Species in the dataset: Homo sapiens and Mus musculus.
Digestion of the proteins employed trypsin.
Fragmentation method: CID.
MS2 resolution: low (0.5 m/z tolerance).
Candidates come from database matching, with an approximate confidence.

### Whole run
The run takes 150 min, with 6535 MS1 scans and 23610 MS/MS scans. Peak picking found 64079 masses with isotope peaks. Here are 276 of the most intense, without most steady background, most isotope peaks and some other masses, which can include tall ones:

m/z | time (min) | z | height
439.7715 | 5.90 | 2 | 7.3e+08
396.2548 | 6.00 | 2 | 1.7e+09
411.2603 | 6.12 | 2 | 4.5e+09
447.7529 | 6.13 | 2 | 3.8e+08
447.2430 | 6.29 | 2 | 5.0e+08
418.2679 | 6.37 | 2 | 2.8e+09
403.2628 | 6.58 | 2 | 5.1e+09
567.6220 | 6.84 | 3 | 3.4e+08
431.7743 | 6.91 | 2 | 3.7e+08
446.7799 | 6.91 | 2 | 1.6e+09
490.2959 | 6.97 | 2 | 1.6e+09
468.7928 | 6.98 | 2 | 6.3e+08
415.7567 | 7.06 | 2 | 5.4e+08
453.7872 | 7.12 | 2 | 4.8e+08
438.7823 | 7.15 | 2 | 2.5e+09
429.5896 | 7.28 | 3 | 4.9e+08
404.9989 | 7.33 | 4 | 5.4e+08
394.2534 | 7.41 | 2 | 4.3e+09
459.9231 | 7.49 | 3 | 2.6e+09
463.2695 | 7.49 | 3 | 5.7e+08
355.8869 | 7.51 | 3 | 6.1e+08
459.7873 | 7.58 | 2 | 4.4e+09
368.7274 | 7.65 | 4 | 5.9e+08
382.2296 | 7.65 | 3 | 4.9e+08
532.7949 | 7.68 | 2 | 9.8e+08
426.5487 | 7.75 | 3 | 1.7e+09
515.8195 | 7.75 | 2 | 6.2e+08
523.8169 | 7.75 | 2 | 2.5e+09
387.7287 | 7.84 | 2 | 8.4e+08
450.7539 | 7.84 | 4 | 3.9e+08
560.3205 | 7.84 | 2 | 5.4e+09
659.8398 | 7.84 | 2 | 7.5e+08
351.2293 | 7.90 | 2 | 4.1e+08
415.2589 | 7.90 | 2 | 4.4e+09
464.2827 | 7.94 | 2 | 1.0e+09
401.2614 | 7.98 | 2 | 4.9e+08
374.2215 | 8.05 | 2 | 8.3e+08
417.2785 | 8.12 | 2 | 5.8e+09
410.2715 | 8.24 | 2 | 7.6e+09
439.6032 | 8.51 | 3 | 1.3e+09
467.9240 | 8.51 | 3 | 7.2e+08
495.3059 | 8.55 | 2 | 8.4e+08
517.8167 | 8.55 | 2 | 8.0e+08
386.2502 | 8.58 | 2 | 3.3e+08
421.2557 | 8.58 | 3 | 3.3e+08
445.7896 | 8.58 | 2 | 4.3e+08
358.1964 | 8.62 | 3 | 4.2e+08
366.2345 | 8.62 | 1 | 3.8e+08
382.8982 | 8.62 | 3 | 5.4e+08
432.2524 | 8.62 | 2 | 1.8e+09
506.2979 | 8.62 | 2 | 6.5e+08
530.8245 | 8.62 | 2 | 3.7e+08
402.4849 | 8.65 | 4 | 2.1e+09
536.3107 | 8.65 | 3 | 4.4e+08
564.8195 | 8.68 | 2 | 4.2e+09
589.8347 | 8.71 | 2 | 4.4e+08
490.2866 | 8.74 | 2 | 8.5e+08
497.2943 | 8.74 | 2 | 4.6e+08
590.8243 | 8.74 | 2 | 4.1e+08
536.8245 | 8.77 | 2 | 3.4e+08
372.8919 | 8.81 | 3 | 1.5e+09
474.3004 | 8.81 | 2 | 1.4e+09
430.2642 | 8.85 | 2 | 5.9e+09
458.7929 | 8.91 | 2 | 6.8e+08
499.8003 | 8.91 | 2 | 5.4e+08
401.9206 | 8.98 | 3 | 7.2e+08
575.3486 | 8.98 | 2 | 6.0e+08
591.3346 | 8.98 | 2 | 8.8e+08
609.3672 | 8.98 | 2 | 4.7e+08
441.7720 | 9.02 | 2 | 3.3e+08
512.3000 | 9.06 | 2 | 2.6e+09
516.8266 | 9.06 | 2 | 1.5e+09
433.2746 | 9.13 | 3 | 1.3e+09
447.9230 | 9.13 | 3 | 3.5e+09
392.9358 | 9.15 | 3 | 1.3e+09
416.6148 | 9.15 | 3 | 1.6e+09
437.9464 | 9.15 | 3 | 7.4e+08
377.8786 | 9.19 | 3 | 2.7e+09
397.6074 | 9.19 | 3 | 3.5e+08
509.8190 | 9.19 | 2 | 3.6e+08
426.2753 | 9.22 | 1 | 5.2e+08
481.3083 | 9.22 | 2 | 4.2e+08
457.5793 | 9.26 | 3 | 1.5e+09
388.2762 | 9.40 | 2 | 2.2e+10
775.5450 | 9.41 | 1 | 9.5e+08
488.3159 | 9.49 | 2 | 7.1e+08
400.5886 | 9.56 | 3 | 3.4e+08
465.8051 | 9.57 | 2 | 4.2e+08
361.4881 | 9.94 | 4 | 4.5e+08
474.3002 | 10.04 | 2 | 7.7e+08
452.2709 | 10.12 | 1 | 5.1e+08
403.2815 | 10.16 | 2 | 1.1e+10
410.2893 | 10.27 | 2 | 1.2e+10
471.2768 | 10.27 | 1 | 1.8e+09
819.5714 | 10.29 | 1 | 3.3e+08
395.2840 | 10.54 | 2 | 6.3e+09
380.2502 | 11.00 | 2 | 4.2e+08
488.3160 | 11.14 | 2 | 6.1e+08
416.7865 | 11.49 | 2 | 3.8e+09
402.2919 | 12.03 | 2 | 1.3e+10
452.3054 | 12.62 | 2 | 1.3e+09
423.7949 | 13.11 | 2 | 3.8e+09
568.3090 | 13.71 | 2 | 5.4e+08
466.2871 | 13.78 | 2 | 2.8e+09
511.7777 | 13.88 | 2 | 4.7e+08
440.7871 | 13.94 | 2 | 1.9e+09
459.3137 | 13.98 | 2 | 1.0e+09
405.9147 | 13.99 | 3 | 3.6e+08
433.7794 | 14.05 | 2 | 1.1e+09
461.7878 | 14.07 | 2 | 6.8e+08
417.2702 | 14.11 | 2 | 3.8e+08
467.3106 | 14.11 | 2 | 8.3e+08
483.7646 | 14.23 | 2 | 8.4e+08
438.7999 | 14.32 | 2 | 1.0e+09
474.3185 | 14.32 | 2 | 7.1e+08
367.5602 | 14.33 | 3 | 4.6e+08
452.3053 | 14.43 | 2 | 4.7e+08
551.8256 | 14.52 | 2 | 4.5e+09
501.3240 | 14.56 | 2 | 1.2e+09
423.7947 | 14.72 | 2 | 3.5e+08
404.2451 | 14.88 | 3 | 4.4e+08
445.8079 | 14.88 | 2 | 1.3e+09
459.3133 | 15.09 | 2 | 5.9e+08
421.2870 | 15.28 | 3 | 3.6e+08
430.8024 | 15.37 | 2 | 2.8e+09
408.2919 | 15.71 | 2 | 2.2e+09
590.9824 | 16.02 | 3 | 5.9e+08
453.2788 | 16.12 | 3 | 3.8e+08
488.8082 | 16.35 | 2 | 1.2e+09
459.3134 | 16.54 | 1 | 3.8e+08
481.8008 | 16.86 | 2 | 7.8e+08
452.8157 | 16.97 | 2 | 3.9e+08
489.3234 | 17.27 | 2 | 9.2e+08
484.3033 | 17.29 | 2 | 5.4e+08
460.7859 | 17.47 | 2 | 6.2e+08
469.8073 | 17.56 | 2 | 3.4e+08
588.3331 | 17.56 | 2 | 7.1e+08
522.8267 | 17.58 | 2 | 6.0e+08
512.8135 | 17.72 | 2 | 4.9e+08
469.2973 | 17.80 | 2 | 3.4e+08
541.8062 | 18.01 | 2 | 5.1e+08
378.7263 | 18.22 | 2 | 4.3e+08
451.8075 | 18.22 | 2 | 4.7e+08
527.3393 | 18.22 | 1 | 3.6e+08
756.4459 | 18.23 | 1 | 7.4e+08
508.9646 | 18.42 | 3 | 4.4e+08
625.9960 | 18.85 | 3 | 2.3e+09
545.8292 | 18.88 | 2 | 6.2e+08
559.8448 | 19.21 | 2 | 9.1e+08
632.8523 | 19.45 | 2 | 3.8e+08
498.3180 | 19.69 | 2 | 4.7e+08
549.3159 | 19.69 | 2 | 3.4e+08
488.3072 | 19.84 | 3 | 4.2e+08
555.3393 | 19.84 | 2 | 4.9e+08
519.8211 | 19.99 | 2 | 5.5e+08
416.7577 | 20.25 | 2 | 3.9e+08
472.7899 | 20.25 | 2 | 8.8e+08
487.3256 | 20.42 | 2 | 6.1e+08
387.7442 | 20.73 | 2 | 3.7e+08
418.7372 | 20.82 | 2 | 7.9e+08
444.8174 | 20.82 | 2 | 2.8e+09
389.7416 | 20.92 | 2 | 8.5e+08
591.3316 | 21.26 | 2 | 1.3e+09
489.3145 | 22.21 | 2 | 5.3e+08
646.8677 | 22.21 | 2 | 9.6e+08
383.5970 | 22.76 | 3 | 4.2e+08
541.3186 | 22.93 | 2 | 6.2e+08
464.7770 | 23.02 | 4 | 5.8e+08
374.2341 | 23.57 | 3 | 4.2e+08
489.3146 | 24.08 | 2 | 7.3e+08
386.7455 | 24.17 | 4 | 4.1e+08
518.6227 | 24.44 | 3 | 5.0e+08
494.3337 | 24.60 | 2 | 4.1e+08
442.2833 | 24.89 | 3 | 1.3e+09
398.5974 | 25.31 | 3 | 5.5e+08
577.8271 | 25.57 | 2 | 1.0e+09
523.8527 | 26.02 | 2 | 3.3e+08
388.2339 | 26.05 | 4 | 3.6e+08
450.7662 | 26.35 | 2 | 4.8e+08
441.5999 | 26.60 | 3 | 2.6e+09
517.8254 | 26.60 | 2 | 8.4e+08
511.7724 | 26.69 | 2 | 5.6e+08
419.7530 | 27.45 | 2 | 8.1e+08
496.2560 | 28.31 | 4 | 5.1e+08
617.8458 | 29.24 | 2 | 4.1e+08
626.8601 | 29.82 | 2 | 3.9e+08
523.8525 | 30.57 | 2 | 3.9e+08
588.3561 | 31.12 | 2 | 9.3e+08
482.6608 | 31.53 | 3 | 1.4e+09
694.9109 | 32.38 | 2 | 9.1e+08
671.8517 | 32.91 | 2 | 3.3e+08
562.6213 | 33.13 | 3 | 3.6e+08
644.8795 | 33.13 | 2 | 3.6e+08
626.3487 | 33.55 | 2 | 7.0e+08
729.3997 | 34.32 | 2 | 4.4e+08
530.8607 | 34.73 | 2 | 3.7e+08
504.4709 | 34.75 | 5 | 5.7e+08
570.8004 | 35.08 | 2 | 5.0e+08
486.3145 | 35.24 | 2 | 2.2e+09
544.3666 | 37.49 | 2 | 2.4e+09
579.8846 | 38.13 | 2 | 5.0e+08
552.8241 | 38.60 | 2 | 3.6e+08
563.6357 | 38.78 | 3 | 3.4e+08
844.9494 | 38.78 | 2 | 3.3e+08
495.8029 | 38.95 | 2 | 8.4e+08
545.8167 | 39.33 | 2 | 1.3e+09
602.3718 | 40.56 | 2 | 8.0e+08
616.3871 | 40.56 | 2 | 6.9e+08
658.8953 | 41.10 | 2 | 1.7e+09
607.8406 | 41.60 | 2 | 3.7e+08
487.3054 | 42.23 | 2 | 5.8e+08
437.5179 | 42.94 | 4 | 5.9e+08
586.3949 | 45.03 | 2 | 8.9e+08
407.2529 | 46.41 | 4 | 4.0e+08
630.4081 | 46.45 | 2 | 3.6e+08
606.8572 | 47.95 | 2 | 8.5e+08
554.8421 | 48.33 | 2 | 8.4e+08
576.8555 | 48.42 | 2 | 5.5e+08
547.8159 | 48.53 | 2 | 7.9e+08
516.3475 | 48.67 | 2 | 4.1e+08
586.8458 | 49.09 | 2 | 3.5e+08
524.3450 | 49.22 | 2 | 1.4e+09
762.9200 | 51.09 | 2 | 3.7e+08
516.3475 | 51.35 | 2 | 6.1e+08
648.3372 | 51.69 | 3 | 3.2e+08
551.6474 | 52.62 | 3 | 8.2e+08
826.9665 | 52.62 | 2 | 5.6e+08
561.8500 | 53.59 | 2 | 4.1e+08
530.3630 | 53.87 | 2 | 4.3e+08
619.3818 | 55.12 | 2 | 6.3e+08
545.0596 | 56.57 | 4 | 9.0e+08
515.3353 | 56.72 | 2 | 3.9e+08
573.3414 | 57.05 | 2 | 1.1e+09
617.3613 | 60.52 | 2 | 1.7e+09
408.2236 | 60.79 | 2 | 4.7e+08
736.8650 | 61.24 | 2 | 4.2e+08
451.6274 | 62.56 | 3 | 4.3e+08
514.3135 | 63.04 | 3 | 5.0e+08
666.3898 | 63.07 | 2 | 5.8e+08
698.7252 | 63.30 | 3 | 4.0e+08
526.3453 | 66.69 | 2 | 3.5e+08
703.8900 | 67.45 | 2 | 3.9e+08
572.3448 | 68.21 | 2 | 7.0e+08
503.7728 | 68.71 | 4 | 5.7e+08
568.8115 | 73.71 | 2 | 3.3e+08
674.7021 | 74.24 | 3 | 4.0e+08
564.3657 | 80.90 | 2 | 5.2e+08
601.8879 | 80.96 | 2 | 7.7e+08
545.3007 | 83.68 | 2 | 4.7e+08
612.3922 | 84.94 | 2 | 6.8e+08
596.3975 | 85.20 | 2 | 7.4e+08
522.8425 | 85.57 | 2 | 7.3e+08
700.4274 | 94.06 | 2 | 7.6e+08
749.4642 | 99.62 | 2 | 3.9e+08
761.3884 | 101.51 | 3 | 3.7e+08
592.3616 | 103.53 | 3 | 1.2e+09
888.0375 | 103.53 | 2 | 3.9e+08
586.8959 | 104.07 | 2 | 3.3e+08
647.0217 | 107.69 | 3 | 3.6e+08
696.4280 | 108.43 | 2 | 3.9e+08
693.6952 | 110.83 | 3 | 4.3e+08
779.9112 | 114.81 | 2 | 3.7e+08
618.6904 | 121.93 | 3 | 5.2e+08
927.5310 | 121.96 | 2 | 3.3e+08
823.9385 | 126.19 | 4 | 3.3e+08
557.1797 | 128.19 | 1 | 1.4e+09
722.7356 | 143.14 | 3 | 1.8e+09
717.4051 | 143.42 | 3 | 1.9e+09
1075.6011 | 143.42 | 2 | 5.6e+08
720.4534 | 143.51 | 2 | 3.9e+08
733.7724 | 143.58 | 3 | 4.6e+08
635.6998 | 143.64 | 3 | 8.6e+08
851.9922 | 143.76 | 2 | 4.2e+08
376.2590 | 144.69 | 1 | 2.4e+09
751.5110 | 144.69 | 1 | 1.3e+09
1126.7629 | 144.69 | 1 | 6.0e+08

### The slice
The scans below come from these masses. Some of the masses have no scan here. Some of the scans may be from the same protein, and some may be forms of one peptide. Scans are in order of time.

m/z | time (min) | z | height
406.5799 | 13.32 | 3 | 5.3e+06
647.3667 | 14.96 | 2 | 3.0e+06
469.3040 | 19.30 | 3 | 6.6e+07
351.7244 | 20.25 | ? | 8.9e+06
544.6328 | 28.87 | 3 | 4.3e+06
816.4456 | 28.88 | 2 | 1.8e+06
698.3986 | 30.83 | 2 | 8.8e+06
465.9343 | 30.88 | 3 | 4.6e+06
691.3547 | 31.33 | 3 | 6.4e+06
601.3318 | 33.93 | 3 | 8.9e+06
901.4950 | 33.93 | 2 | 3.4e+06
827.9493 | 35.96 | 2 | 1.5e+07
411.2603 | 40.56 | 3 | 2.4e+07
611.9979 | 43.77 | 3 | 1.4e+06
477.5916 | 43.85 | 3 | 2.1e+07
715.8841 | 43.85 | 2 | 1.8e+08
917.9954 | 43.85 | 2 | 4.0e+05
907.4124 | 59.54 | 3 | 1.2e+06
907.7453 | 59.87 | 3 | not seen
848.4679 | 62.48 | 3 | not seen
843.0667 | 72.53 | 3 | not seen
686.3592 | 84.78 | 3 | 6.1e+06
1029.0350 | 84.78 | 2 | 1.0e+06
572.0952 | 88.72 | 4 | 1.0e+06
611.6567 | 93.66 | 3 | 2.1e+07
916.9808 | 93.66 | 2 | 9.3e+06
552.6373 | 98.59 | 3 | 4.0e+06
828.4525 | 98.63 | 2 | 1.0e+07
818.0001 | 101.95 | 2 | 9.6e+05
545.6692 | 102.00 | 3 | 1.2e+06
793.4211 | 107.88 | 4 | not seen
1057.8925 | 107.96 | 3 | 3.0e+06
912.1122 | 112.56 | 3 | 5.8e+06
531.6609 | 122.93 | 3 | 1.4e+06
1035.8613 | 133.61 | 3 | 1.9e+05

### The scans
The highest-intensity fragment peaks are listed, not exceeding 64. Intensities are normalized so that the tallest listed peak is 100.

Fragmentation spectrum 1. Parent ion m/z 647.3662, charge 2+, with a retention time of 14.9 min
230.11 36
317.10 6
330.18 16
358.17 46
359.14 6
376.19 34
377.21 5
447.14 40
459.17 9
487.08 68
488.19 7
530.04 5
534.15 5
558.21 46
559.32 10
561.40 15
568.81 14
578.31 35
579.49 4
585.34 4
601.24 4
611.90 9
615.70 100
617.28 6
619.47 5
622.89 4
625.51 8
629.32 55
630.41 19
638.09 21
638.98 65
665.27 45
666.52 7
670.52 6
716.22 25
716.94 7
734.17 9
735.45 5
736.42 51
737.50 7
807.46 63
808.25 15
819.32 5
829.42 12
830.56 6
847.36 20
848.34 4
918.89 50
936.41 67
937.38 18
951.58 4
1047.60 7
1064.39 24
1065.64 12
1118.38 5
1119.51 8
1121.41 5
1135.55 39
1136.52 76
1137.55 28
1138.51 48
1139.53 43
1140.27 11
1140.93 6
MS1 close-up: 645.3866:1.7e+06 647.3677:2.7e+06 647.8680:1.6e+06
Best hit: [TMT6plex]-QEAASMAK[TMT6plex]
Confidence in the match: very high
From: Golgin subfamily A member 4 (Golga4, Q91VW5)
Peaks accounted for: y1 376.19, y2 447.14, y3 578.31, y4 665.27, y5 736.42, y6 807.46, y7 936.41, b1 358.17, b2 487.08, b3 558.21, b4 629.32, b5 716.22, b6 847.36, b6-H2O 829.42, a1 330.18, a2 459.17, a4 601.24, a6 819.32, p-H2O^2 638.09, y1 isotope 377.21, b2 isotope 488.19, b3 isotope 559.32, y3 isotope 579.49, b4 isotope 630.41, y5 isotope 737.50, b6-H2O isotope 830.56, b6 isotope 848.34, y7 isotope 937.38

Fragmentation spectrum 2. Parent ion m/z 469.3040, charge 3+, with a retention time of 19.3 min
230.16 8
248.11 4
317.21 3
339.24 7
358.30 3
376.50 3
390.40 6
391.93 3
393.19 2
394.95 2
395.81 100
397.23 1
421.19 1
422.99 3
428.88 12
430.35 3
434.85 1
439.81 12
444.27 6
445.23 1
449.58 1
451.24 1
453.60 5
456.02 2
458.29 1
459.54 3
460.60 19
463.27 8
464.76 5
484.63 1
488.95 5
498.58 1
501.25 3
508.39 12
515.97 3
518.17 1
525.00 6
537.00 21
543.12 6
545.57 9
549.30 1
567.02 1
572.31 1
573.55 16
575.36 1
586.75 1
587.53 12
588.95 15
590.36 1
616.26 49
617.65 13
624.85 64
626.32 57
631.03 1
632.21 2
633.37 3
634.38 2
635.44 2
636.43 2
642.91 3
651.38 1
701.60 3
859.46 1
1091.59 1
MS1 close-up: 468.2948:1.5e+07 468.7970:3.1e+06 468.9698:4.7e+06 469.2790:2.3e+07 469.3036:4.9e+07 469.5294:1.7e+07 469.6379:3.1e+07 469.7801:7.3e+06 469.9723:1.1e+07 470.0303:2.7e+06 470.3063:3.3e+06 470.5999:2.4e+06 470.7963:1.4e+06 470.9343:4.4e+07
Best hit: [TMT6plex]-SLADGK[TMT6plex]K[TMT6plex]
Confidence in the match: high
From: Spectrin beta chain (Sptbn2, Q68FG2)
Peaks accounted for: y3^2 395.81, y4^2 453.60, y5^2 488.95, y6^2 545.57, b1 317.21, b2 430.35, b3 501.25, b4 616.26, b6^2 515.97, y4-H2O^2 444.27

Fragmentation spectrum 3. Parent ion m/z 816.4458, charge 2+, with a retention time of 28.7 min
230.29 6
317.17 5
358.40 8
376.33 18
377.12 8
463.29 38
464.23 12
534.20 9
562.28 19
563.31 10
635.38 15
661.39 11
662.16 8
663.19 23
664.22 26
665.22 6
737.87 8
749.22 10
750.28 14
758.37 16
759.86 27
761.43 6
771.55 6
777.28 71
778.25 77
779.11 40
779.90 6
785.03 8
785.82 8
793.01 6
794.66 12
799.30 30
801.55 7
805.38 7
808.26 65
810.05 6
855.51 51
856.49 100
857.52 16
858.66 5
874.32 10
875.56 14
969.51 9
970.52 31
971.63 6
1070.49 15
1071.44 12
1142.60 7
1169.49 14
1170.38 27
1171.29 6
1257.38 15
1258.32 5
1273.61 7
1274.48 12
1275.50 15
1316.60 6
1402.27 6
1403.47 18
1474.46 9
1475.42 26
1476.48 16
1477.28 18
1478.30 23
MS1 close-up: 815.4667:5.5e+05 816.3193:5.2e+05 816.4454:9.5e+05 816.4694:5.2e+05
Best hit: [TMT6plex]-SGC[Carbamidomethyl]ENPPVVSK[TMT6plex]
Confidence in the match: very high
From: TOX high mobility group box family member 4 (Tox4, Q8BU11)
Peaks accounted for: y1 376.33, y2 463.29, y3 562.28, y4 661.39, y5 758.37, y6 855.51, y7 969.51, b1 317.17, b3 534.20, b4 663.19, b5 777.28, b6 874.32, b8 1070.49, b9 1169.49, p-NH3^2 808.26, y2 isotope 464.23, b8 isotope 1071.44

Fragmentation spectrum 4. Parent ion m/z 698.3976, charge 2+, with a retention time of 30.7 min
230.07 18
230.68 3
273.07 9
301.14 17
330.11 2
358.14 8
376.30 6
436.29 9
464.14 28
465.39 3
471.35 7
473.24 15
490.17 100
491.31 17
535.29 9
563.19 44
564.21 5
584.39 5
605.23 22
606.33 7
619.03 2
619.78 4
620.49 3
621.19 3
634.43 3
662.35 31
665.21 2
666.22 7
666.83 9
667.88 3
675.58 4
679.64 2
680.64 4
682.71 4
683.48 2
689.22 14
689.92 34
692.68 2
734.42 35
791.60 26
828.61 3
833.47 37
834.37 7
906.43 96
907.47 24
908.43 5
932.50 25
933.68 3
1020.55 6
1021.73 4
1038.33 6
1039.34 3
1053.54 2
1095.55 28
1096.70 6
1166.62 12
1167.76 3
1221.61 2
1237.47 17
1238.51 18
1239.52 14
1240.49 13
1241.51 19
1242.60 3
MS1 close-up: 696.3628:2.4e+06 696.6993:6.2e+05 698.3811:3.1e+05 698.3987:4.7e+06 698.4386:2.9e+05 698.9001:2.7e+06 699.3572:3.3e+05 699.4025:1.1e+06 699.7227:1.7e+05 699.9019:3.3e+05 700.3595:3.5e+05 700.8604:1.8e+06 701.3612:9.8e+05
Best hit: [TMT6plex]-AYVVEDNK[TMT6plex]
Confidence in the match: very high
From: Trafficking protein particle complex 8 (Trappc8, A0A286YCX6)
Peaks accounted for: y1 376.30, y2 490.17, y3 605.23, y4 734.42, y5 833.47, y6 932.50, y7 1095.55, b1 301.14, b2 464.14, b3 563.19, b4 662.35, b5 791.60, b6 906.43, b7 1020.55, y1-H2O 358.14, y2-NH3 473.24, a1 273.07, a2 436.29, a3 535.29, a4 634.43, p-H2O^2 689.22, y2 isotope 491.31, b3 isotope 564.21, y3 isotope 606.33, y5 isotope 834.37, b6 isotope 907.47, y6 isotope 933.68, b7 isotope 1021.73, y7 isotope 1096.70

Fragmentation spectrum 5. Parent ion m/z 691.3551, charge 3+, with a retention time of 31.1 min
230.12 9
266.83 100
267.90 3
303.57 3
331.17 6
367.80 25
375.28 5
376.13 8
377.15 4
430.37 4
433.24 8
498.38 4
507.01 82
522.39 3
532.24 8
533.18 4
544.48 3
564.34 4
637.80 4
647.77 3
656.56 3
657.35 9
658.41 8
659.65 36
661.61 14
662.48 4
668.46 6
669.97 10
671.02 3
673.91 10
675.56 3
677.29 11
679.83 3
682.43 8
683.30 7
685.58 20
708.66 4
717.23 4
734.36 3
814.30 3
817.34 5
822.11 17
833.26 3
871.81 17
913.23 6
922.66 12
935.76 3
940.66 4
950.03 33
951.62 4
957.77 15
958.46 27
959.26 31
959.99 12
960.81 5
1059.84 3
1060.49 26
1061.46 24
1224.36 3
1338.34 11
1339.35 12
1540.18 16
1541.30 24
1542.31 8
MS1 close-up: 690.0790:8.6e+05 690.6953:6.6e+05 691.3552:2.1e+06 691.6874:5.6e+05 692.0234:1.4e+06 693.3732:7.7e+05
Best hit: [TMT6plex]-TVGGIC[Carbamidomethyl]QDYDSDK[TMT6plex]R
Confidence in the match: very high
From: Copine-6 (Cpne6, Q9Z140)
Peaks accounted for: y2 532.24, y2^2 266.83, y4 734.36, y4^2 367.80, y6^2 507.01, y7^2 564.34, y12^2 822.11, y13^2 871.81, b1 331.17, b5 657.35, b6 817.34, b8 1060.49, b10 1338.34, b10^2 669.97, y4-NH3 717.23, p-H2O^3 685.58, y2 isotope 533.18

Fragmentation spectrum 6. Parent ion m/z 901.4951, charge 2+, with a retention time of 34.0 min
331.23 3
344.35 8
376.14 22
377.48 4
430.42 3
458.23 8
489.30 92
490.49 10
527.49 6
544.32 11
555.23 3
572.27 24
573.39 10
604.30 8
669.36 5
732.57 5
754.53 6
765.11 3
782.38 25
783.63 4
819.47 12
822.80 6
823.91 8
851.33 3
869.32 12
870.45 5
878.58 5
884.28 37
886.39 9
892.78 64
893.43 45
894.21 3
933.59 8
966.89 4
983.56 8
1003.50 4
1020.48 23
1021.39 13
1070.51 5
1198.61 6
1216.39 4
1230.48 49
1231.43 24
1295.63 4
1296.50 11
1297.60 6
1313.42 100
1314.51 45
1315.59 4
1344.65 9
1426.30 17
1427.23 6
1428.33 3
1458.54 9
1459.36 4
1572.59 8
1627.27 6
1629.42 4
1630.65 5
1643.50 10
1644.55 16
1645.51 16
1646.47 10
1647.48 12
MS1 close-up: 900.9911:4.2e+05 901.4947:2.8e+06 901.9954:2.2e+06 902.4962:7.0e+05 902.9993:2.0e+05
Best hit: [TMT6plex]-NNNPISNSQDIK[TMT6plex]
Confidence in the match: very high
From: Teneurin-4 (Tenm4, Q3UHK6)
Peaks accounted for: y1 376.14, y2 489.30, y3 604.30, y4 732.57, y5 819.47, y6 933.59, y7 1020.48, y9 1230.48, y10 1344.65, y11 1458.54, b1 344.35, b2 458.23, b3 572.27, b4 669.36, b5 782.38, b6 869.32, b7 983.56, b8 1070.51, b9 1198.61, b10 1313.42, y7-NH3 1003.50, b3-NH3 555.23, b6-H2O 851.33, b10-H2O 1295.63, b10-NH3 1296.50, a3 544.32, a5 754.53, p-H2O^2 892.78, p-NH3^2 893.43, y2 isotope 490.49, b3 isotope 573.39, b6 isotope 870.45, y7 isotope 1021.39, y9 isotope 1231.43, b10-NH3 isotope 1297.60, b10 isotope 1314.51, y11 isotope 1459.36

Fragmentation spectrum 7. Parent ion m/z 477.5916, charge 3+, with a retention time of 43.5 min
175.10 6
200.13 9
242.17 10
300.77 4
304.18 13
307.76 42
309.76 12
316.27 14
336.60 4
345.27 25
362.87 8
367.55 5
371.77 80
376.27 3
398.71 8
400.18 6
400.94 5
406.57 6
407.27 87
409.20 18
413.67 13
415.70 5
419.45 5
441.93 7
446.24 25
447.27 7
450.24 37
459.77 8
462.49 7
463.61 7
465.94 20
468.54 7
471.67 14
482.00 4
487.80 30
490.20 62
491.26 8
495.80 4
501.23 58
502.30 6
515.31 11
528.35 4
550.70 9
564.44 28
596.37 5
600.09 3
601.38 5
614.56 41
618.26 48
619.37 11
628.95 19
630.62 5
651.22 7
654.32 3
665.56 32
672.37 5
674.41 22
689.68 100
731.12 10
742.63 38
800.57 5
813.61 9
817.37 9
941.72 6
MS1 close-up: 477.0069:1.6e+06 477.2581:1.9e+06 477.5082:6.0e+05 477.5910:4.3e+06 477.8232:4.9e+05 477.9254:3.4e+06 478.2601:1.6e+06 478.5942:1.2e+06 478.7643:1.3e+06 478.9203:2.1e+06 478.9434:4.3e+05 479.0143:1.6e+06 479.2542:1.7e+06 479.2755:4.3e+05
Best hit: [TMT6plex]-AAELQAQWER
Confidence in the match: very high
From: Spectrin beta chain (Sptbn2, Q68FG2)
Peaks accounted for: y1 175.10, y2 304.18, y3 490.20, y4 618.26, y4^2 309.76, y5^2 345.27, y6 817.37, y6^2 409.20, y7^2 465.94, b3 501.23, b4 614.56, b4^2 307.76, b5 742.63, b5^2 371.77, b6 813.61, b6^2 407.27, b8^2 564.44, b9^2 628.95, b4-H2O 596.37, y3 isotope 491.26, b3 isotope 502.30, y4 isotope 619.37

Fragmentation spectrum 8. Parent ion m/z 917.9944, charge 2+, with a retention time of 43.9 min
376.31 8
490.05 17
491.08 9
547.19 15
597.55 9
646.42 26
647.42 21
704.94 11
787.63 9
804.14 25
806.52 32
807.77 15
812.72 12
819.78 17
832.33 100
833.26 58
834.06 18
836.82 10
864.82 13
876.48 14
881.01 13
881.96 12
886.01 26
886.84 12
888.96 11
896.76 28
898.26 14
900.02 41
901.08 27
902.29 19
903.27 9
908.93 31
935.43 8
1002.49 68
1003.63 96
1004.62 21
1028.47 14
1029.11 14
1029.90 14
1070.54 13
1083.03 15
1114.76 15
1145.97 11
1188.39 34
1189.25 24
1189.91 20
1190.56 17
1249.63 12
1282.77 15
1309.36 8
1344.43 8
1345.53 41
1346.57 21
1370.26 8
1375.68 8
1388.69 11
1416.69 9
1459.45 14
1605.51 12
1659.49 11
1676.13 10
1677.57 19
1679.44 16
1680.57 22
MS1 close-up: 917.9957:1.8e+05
Best hit: [TMT6plex]-MEGVGEPVGGGTSAK[TMT6plex] at M+1
Confidence in the match: low
From: Golgin subfamily A member 4 (Golga4, Q91VW5), if the peptide is right
Peaks accounted for: y1 376.31, y7 806.52, y9 1002.49, y11 1188.39, y13 1344.43, b2 490.05, b3 547.19, b4 646.42, b6 832.33, b8 1028.47, b6 isotope 833.26, y11 isotope 1189.25

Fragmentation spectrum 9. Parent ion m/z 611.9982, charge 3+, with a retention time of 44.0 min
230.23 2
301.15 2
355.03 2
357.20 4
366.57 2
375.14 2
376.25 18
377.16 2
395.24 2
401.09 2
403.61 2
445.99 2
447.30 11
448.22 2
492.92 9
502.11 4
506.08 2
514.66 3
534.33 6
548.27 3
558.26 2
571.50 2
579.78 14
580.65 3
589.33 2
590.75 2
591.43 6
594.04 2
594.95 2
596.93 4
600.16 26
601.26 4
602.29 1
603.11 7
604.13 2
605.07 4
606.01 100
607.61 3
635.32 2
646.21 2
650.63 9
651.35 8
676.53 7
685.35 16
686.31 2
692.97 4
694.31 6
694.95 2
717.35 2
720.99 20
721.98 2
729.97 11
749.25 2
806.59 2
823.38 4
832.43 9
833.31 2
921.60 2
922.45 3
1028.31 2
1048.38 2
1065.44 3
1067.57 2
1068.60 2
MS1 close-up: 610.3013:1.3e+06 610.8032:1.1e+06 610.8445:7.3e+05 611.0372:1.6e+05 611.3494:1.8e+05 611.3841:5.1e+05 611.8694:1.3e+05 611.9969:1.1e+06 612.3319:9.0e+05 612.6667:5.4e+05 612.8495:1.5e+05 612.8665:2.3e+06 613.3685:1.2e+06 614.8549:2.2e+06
Best hit: [TMT6plex]-MEGVGEPVGGGTSAK[TMT6plex]
Confidence in the match: very high
From: Golgin subfamily A member 4 (Golga4, Q91VW5)
Peaks accounted for: y1 376.25, y2 447.30, b4 646.21, b6 832.43, b11^2 600.16, b12^2 650.63, b13^2 694.31, b14^2 729.97, y9-H2O^2 492.92, b14-H2O^2 720.99, b5-H2O or b13-H2O^2 685.35, p-H2O^3 606.01, y1 isotope 377.16, y2 isotope 448.22, b6 isotope 833.31

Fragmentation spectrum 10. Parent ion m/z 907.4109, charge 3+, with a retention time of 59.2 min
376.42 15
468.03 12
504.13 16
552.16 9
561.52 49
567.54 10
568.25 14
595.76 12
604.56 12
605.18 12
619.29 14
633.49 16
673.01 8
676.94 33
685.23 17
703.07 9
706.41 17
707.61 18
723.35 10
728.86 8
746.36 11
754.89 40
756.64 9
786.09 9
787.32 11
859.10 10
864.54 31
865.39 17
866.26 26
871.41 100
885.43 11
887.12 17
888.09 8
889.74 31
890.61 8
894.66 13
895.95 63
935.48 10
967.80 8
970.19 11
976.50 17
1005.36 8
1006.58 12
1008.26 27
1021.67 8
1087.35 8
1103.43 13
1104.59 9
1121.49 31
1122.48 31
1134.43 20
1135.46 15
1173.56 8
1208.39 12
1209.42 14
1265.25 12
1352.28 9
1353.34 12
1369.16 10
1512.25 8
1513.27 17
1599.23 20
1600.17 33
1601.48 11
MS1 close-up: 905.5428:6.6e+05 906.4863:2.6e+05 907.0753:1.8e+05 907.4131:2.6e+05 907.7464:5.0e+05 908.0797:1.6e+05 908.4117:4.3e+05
Best hit: [TMT6plex]-TQC[Carbamidomethyl]PAFAEMSC[Carbamidomethyl]SPC[Carbamidomethyl]GTSDQK[TMT6plex]
Confidence in the match: very high
From: HECT domain E3 ubiquitin protein ligase 4 (Hectd4, E9Q2E4)
Peaks accounted for: y1 376.42, y2 504.13, y4 706.41, y6 864.54, y8 1121.49, y8^2 561.52, y9 1208.39, y10^2 685.23, y15^2 967.80, b5 787.32, b7 1005.36, b8 1134.43, b10^2 676.94, b16^2 1008.26, y8-H2O 1103.43, y18-H2O^2 1122.48, y3 or b3 619.29, y6 isotope 865.39, y8-H2O isotope 1104.59, b8 isotope 1135.46

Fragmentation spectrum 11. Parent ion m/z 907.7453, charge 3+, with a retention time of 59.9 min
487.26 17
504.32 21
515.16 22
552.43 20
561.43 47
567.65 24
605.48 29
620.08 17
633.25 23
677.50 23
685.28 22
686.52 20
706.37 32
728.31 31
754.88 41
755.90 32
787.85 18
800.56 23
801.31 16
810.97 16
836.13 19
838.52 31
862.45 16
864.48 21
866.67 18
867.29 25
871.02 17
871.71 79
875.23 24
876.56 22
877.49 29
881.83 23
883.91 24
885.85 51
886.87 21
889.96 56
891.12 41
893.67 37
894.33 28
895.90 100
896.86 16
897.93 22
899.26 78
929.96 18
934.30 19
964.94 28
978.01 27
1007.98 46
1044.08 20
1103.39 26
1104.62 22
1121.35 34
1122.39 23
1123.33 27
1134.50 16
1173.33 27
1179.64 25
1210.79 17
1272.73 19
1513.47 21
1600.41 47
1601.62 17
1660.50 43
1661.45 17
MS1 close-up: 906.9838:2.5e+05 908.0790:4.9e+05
Best hit: [TMT6plex]-TQC[Carbamidomethyl]PAFAEMSC[Carbamidomethyl]SPC[Carbamidomethyl]GTSDQK[TMT6plex] at M+1
Confidence in the match: high
From: HECT domain E3 ubiquitin protein ligase 4 (Hectd4, E9Q2E4)
Peaks accounted for: y2 504.32, y4 706.37, y6 864.48, y8 1121.35, y8^2 561.43, y10^2 685.28, y11^2 728.31, y14^2 893.67, b6 934.30, b8 1134.50, b12^2 800.56, b16^2 1007.98, b19^2 1173.33, y2-NH3 487.26, y8 isotope 1122.39

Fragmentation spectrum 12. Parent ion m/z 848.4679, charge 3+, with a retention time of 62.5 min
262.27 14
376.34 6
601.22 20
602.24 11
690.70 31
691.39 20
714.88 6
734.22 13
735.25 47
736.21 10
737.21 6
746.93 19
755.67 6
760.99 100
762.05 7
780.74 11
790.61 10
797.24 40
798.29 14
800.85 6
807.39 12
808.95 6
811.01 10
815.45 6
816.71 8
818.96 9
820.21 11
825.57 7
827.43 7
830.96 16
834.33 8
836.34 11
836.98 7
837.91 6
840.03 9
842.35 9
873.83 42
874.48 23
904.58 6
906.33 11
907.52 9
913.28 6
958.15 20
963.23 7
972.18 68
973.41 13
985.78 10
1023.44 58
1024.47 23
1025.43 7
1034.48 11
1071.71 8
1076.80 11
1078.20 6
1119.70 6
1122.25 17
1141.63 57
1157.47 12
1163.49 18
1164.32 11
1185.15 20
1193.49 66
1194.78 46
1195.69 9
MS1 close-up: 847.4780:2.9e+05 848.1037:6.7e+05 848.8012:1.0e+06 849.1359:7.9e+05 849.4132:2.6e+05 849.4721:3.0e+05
Best hit: [TMT6plex]-ATGNYAVQEK[TMT6plex]PEPVPLESR
Confidence in the match: very high
From: Nucleus accumbens-associated protein 2 (Nacc2, Q9DCM7)
Peaks accounted for: y5 601.22, y7 797.24, y9 1023.44, y10^2 690.70, y14^2 904.58, y17^2 1071.71, y17^3 714.88, y18^2 1122.25, b6 807.39, b7 906.33, b8 1034.48, b9 1163.49, b10^2 760.99, b12^2 873.83, b14^2 972.18, b17^2 1141.63, b18^2 1185.15, p-H2O^3 842.35, y7 isotope 798.29, y9 isotope 1024.47, b9 isotope 1164.32

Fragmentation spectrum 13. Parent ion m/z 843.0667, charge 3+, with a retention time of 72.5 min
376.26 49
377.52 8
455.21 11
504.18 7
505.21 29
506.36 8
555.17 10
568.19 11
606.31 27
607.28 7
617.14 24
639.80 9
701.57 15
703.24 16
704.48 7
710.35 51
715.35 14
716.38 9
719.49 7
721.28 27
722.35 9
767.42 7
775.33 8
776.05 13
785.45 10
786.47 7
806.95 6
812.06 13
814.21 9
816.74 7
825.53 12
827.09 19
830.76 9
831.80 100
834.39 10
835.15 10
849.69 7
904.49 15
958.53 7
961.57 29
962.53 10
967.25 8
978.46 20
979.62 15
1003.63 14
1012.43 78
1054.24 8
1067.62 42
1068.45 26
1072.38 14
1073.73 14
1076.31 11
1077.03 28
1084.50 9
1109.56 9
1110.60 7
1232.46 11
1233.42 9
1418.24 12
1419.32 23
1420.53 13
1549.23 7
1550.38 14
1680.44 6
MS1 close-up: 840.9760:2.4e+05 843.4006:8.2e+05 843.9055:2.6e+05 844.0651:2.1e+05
Best hit: [TMT6plex]-PQLFQDNC[Carbamidomethyl]GEMEQDTEK[TMT6plex]
Confidence in the match: very high
From: Endonuclease domain-containing 1 protein (Endod1, Q8C522)
Peaks accounted for: y1 376.26, y2 505.21, y3 606.31, y4 721.28, y6 978.46, y7 1109.56, y7^2 555.17, y11^2 785.45, b2 455.21, b3 568.19, b4 715.35, b6 958.53, b7 1072.38, b8 1232.46, b8^2 617.14, b11^2 775.33, b14^2 961.57, b15^2 1012.43, b16^2 1076.31, y4-H2O 703.24, b12-H2O^2 830.76, b16-H2O^2 1067.62, y2 isotope 506.36, y3 isotope 607.28, y4 isotope 722.35, y6 isotope 979.62, y7 isotope 1110.60, b8 isotope 1233.42

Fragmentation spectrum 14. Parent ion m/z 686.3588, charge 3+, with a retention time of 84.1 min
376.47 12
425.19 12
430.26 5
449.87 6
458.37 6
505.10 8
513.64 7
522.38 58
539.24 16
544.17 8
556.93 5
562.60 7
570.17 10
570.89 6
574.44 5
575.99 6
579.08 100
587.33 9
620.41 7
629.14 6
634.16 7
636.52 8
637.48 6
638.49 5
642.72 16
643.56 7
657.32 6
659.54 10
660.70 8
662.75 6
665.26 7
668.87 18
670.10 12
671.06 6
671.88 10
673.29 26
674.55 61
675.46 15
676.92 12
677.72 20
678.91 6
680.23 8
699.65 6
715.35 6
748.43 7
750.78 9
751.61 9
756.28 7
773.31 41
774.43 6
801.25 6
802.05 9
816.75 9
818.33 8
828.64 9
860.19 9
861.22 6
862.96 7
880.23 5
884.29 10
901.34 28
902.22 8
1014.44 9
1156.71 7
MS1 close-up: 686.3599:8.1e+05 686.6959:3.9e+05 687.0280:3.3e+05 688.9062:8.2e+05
Best hit: [TMT6plex]-SLSGVQNQLQSFNSYR
Confidence in the match: very high
From: Spectrin beta chain (Sptbn2, Q68FG2)
Peaks accounted for: y3 425.19, y4 539.24, y6 773.31, y7 901.34, y8 1014.44, b2 430.26, b4 574.44, b5 673.29, b8^2 522.38, b9 1156.71, b9^2 579.08, b10^2 642.72, b13^2 816.75, y6-NH3 756.28, y7-NH3 884.29, b12-H2O^2 750.78, y6 isotope 774.43, y7 isotope 902.22

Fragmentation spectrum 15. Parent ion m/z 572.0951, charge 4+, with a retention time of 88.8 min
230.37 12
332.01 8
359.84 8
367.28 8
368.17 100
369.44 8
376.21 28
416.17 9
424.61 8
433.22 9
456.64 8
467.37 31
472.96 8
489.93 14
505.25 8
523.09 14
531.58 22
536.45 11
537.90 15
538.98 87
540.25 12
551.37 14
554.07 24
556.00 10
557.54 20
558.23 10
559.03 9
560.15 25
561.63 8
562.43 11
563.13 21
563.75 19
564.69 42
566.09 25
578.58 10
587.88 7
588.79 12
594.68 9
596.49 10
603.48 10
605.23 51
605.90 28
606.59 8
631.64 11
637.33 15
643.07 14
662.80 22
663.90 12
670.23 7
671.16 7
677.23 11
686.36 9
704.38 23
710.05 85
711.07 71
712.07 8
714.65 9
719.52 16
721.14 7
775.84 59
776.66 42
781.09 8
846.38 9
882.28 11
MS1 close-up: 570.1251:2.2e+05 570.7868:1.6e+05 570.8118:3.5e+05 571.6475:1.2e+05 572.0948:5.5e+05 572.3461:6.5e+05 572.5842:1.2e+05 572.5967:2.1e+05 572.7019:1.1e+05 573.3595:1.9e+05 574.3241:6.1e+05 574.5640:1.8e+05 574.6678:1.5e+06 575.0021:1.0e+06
Best hit: [TMT6plex]-HRPDLLDFESLK[TMT6plex]K[TMT6plex]
Confidence in the match: very high
From: Spectrin beta chain (Sptbn2, Q68FG2)
Peaks accounted for: y1 376.21, y4^2 467.37, y6^2 605.23, y7^2 662.80, y8^2 719.52, y9^2 775.84, y11^2 882.28, b1 367.28, b4^2 368.17, b7^2 538.98, b2-H2O 505.25

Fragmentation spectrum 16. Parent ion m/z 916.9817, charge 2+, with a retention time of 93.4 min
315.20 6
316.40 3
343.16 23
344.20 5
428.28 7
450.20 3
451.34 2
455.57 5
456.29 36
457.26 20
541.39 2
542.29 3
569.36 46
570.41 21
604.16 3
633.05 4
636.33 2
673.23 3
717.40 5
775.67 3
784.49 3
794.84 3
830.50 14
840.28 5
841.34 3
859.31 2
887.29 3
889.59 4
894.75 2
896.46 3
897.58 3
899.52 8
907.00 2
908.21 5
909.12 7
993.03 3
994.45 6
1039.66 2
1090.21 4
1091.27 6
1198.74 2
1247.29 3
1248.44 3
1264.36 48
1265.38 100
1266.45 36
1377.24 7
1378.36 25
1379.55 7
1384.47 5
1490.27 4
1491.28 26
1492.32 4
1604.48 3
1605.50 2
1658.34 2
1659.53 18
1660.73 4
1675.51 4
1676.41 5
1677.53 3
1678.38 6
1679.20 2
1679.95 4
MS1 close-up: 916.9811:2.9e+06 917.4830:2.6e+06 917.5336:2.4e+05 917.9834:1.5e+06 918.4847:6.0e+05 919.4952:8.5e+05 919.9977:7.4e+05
Best hit: [TMT6plex]-LLLPQQAGFGEC[Carbamidomethyl]DR
Confidence in the match: very high
From: Endonuclease domain-containing 1 protein (Endod1, Q8C522)
Peaks accounted for: y3 450.20, y7 840.28, y11 1264.36, b1 343.16, b2 456.29, b3 569.36, a1 315.20, a2 428.28, a3 541.39, b3 isotope 570.41

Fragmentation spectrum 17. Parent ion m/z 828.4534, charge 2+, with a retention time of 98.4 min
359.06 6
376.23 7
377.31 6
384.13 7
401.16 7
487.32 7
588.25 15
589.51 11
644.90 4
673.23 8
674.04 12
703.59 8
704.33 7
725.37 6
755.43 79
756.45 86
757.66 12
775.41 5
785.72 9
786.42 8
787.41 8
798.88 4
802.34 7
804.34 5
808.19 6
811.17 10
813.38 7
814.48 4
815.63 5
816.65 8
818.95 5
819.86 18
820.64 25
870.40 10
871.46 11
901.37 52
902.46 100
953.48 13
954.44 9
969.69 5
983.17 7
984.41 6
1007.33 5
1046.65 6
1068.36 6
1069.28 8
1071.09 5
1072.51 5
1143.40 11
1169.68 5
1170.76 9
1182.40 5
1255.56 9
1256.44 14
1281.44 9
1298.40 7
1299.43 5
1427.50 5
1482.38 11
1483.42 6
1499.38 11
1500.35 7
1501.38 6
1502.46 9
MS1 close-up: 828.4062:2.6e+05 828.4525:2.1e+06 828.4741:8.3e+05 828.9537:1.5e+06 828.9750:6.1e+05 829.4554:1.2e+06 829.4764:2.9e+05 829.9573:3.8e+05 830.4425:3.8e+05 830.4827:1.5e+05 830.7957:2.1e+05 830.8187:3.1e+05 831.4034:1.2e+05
Best hit: [TMT6plex]-EQWLN[Deamidated]GLALPER
Confidence in the match: very high
From: Spectrin beta chain (Sptbn2, Q68FG2)
Peaks accounted for: y3 401.16, y7 755.43, y8 870.40, y10 1169.68, b1 359.06, b2 487.32, b3 673.23, b4 786.42, b5 901.37, b9 1255.56, y3-NH3 384.13

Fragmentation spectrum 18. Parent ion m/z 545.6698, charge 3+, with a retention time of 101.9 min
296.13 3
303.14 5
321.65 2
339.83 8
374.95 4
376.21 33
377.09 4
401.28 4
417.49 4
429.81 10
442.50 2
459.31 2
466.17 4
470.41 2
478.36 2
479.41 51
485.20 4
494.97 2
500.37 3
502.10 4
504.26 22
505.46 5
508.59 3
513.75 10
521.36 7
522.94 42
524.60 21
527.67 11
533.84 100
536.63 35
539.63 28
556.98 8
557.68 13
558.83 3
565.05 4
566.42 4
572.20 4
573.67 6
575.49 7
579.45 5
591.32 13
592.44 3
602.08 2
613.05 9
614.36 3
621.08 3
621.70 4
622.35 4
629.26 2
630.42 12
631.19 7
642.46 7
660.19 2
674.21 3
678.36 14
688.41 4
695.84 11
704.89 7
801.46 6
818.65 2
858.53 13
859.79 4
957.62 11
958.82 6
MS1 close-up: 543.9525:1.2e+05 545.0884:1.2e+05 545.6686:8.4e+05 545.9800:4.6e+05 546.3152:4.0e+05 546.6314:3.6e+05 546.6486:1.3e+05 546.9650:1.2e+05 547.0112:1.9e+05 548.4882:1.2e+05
Best hit: [TMT6plex]-TIMLLGVSSQK[TMT6plex]
Confidence in the match: very high
From: RAS guanyl-releasing protein 1 (Rasgrp1, Q9Z1S3)
Peaks accounted for: y1 376.21, y2 504.26, y3 591.32, y4 678.36, b4 688.41, b5 801.46, b6 858.53, b6^2 429.81, b7 957.62, b7^2 479.41, b8^2 522.94, b10^2 630.42, b8-H2O^2 513.75, a1 303.14, p-H2O^3 539.63, y1 isotope 377.09, y3 isotope 592.44, b7 isotope 958.82

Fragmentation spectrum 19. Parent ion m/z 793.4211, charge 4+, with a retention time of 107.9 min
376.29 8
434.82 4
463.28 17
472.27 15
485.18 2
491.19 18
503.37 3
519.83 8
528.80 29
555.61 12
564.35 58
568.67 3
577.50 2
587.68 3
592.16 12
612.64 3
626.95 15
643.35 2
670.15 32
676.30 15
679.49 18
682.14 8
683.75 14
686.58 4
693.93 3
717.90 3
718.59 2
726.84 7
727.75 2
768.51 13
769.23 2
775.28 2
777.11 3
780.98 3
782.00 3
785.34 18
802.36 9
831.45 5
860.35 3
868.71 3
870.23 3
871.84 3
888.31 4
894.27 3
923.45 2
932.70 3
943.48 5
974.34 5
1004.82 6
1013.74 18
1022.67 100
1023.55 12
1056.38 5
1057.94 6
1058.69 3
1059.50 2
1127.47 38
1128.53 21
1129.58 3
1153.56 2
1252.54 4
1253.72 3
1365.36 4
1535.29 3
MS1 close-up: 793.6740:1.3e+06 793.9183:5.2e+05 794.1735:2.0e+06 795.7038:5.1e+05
Best hit: [TMT6plex]-DASPANTGLAPPPTADQYPSVVLSTDK[TMT6plex]
Confidence in the match: high
From: HECT domain E3 ubiquitin protein ligase 4 (Hectd4, E9Q2E4)
Peaks accounted for: y1 376.29, y2 491.19, y3 592.16, y4 679.49, y17^2 1022.67, y18^2 1057.94, b3 503.37, b6 785.34, b8 943.48, b8^2 472.27, b9 1056.38, b9^2 528.80, b10 1127.47, b10^2 564.35, y5-NH3 775.28, y17-H2O^2 1013.74, b3-H2O 485.18, b10 isotope 1128.53

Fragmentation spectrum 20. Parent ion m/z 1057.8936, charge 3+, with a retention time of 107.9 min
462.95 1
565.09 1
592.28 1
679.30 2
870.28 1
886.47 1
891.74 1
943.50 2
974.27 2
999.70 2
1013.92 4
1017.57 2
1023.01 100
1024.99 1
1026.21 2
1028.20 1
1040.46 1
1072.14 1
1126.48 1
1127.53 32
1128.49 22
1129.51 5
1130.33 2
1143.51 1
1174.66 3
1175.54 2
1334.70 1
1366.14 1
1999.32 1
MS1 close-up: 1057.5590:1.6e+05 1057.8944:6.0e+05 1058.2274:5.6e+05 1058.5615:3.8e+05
Best hit: [TMT6plex]-DASPANTGLAPPPTADQYPSVVLSTDK[TMT6plex] at M+1
Confidence in the match: high
From: HECT domain E3 ubiquitin protein ligase 4 (Hectd4, E9Q2E4)
Peaks accounted for: y3 592.28, y4 679.30, y9 1174.66, y17^2 1023.01, b7 886.47, b8 943.50, b10 1127.53, b10 isotope 1128.49, y9 isotope 1175.54

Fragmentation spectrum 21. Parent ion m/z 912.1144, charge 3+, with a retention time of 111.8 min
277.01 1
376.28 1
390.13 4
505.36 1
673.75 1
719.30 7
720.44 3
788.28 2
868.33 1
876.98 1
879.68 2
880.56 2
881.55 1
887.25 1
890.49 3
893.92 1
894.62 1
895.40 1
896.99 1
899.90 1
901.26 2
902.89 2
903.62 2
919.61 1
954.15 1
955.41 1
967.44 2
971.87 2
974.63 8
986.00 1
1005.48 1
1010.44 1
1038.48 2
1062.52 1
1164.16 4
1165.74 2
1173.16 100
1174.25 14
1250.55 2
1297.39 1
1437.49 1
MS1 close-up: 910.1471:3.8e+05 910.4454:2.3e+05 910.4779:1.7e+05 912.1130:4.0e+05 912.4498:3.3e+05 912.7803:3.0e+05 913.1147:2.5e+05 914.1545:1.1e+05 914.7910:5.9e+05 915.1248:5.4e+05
Best hit: [Acetyl]-AYIPDGGAPTAGAIPLGSQC[Carbamidomethyl]C[Carbamidomethyl]VC[Carbamidomethyl]K[TMT6plex]
Confidence in the match: high
From: Copine-2 (Cpne2, P59108)
Peaks accounted for: y10^2 719.30, y16^2 974.63, y21^2 1173.16, b3 390.13, b19^2 890.49, y21-H2O^2 1164.16, b10-H2O 967.44

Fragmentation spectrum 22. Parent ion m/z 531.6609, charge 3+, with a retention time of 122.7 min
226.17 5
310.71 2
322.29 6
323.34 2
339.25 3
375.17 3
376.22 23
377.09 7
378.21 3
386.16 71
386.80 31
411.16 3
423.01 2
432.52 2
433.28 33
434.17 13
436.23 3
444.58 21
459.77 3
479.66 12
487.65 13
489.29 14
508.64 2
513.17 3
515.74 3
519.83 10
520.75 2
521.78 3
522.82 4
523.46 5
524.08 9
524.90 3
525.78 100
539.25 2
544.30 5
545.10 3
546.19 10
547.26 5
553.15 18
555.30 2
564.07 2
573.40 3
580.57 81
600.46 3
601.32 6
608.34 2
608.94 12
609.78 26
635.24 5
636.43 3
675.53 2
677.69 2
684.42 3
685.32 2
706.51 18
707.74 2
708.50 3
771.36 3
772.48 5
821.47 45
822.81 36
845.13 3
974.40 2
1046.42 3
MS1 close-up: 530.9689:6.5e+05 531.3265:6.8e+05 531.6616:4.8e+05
Best hit: [TMT6plex]-ALMYIPQLGK[TMT6plex] at M+1
Confidence in the match: very high
From: HECT domain E3 ubiquitin protein ligase 4 (Hectd4, E9Q2E4)
Peaks accounted for: y1 376.22, y2 433.28, y3 546.19, y5 771.36, b4 708.50, b5 821.47, b6^2 459.77, b7 1046.42, b8^2 580.57, b9^2 608.94, y5^2 or a2 386.16, b7^2 or y7^2 524.08, y1 isotope 377.09, y2 isotope 434.17, y3 isotope 547.26

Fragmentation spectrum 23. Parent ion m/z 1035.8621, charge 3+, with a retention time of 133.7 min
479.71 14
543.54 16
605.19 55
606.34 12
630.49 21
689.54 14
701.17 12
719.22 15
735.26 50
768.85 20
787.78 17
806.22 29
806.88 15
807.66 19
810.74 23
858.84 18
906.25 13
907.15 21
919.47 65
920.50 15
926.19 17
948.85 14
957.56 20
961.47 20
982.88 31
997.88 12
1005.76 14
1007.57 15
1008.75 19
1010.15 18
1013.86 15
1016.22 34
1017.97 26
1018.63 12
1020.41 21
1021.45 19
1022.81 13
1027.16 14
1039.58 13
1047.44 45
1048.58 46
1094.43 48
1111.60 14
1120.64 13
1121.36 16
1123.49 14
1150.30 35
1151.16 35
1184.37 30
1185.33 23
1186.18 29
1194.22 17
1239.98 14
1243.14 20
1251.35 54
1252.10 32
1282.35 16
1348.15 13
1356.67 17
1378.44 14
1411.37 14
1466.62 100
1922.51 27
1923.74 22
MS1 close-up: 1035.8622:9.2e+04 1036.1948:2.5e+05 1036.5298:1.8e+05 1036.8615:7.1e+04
Best hit: [TMT6plex]-SLLSAQQYQEMEGNLHQLSNPLGYR
Confidence in the match: high
Other candidates: [TMT6plex]-SLLSAQQYQEMEGNLHQLSNPIGYR (very low)
From: Prickle-like protein 2 (Prickle2, Q80Y24)
Peaks accounted for (best match): y5 605.19, y6 719.22, y7 806.22, y8 919.47, y9 1047.44, y10 1184.37, y13^2 735.26, y22^2 1282.35, b7 957.56, b8 1120.64, b15^2 961.47, b17^2 1094.43, b18^2 1150.30, b20^2 1251.35, b22^2 1356.67, b24^2 1466.62, b5 or y6-H2O 701.17, b19^2 or y20-H2O^2 1194.22, y5 isotope 606.34, y8 isotope 920.50, y10 isotope 1185.33

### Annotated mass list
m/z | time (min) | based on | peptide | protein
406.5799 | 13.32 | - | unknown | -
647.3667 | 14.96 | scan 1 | [TMT6plex]-QEAASMAK[TMT6plex] | Golga4
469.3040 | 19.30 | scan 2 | [TMT6plex]-SLADGK[TMT6plex]K[TMT6plex] | Sptbn2
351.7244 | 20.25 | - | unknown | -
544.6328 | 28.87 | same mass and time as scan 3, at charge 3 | [TMT6plex]-SGC[Carbamidomethyl]ENPPVVSK[TMT6plex] | Tox4
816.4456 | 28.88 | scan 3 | [TMT6plex]-SGC[Carbamidomethyl]ENPPVVSK[TMT6plex] | Tox4
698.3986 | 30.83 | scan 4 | [TMT6plex]-AYVVEDNK[TMT6plex] | Trappc8
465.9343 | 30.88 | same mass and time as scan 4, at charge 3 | [TMT6plex]-AYVVEDNK[TMT6plex] | Trappc8
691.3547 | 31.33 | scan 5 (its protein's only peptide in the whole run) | [TMT6plex]-TVGGIC[Carbamidomethyl]QDYDSDK[TMT6plex]R | Cpne6 (rests on one peptide)
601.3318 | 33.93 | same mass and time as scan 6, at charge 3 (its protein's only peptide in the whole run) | [TMT6plex]-NNNPISNSQDIK[TMT6plex] | Tenm4 (rests on one peptide)
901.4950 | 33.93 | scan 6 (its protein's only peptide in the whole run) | [TMT6plex]-NNNPISNSQDIK[TMT6plex] | Tenm4 (rests on one peptide)
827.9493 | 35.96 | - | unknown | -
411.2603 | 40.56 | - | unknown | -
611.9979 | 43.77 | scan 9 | [TMT6plex]-MEGVGEPVGGGTSAK[TMT6plex] | Golga4
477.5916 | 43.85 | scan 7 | [TMT6plex]-AAELQAQWER | Sptbn2
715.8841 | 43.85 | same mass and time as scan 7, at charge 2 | [TMT6plex]-AAELQAQWER | Sptbn2
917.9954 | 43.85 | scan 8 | [TMT6plex]-MEGVGEPVGGGTSAK[TMT6plex] at M+1 (uncertain) | Golga4, if the peptide is right
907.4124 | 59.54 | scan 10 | [TMT6plex]-TQC[Carbamidomethyl]PAFAEMSC[Carbamidomethyl]SPC[Carbamidomethyl]GTSDQK[TMT6plex] | Hectd4
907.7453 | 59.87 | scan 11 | [TMT6plex]-TQC[Carbamidomethyl]PAFAEMSC[Carbamidomethyl]SPC[Carbamidomethyl]GTSDQK[TMT6plex] at M+1 | Hectd4
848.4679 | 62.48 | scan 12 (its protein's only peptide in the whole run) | [TMT6plex]-ATGNYAVQEK[TMT6plex]PEPVPLESR | Nacc2 (rests on one peptide)
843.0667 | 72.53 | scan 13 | [TMT6plex]-PQLFQDNC[Carbamidomethyl]GEMEQDTEK[TMT6plex] | Endod1
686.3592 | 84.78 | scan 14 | [TMT6plex]-SLSGVQNQLQSFNSYR | Sptbn2
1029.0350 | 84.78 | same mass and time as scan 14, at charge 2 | [TMT6plex]-SLSGVQNQLQSFNSYR | Sptbn2
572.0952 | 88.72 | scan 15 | [TMT6plex]-HRPDLLDFESLK[TMT6plex]K[TMT6plex] | Sptbn2
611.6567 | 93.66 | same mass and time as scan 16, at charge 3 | [TMT6plex]-LLLPQQAGFGEC[Carbamidomethyl]DR | Endod1
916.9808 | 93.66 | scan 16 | [TMT6plex]-LLLPQQAGFGEC[Carbamidomethyl]DR | Endod1
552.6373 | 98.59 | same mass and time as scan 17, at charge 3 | [TMT6plex]-EQWLN[Deamidated]GLALPER | Sptbn2
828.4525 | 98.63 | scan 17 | [TMT6plex]-EQWLN[Deamidated]GLALPER | Sptbn2
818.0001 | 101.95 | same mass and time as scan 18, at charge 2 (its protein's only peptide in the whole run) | [TMT6plex]-TIMLLGVSSQK[TMT6plex] | Rasgrp1 (rests on one peptide)
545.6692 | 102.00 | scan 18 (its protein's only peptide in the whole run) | [TMT6plex]-TIMLLGVSSQK[TMT6plex] | Rasgrp1 (rests on one peptide)
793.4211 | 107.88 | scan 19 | [TMT6plex]-DASPANTGLAPPPTADQYPSVVLSTDK[TMT6plex] | Hectd4
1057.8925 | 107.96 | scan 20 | [TMT6plex]-DASPANTGLAPPPTADQYPSVVLSTDK[TMT6plex] at M+1 | Hectd4
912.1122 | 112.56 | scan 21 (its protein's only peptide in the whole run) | [Acetyl]-AYIPDGGAPTAGAIPLGSQC[Carbamidomethyl]C[Carbamidomethyl]VC[Carbamidomethyl]K[TMT6plex] | Cpne2 (rests on one peptide)
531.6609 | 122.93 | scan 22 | [TMT6plex]-ALMYIPQLGK[TMT6plex] at M+1 | Hectd4
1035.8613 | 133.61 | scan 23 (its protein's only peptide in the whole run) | [TMT6plex]-SLLSAQQYQEMEGNLHQLSNPLGYR | Prickle2 (rests on one peptide)

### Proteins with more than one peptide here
- Scans 1 and 9: 2 peptides of Golgin subfamily A member 4 (Golga4, Q91VW5). These scans cover residues 285-299 and 484-491 of its 2238 residues. Scan 8 may belong here too.
- Scans 2, 7, 14, 15 and 17: 5 peptides of Spectrin beta chain (Sptbn2, Q68FG2). These scans cover residues 218-230, 336-351, 722-731, 872-883 and 945-951 of its 2388 residues.
- Scans 10, 11, 19, 20 and 22: 3 peptides of HECT domain E3 ubiquitin protein ligase 4 (Hectd4, E9Q2E4). These scans cover residues 1017-1036, 2118-2127 and 3067-3093 of its 4418 residues.
- Scans 13 and 16: 2 peptides of Endonuclease domain-containing 1 protein (Endod1, Q8C522). These scans cover residues 23-36 and 262-278 of its 501 residues.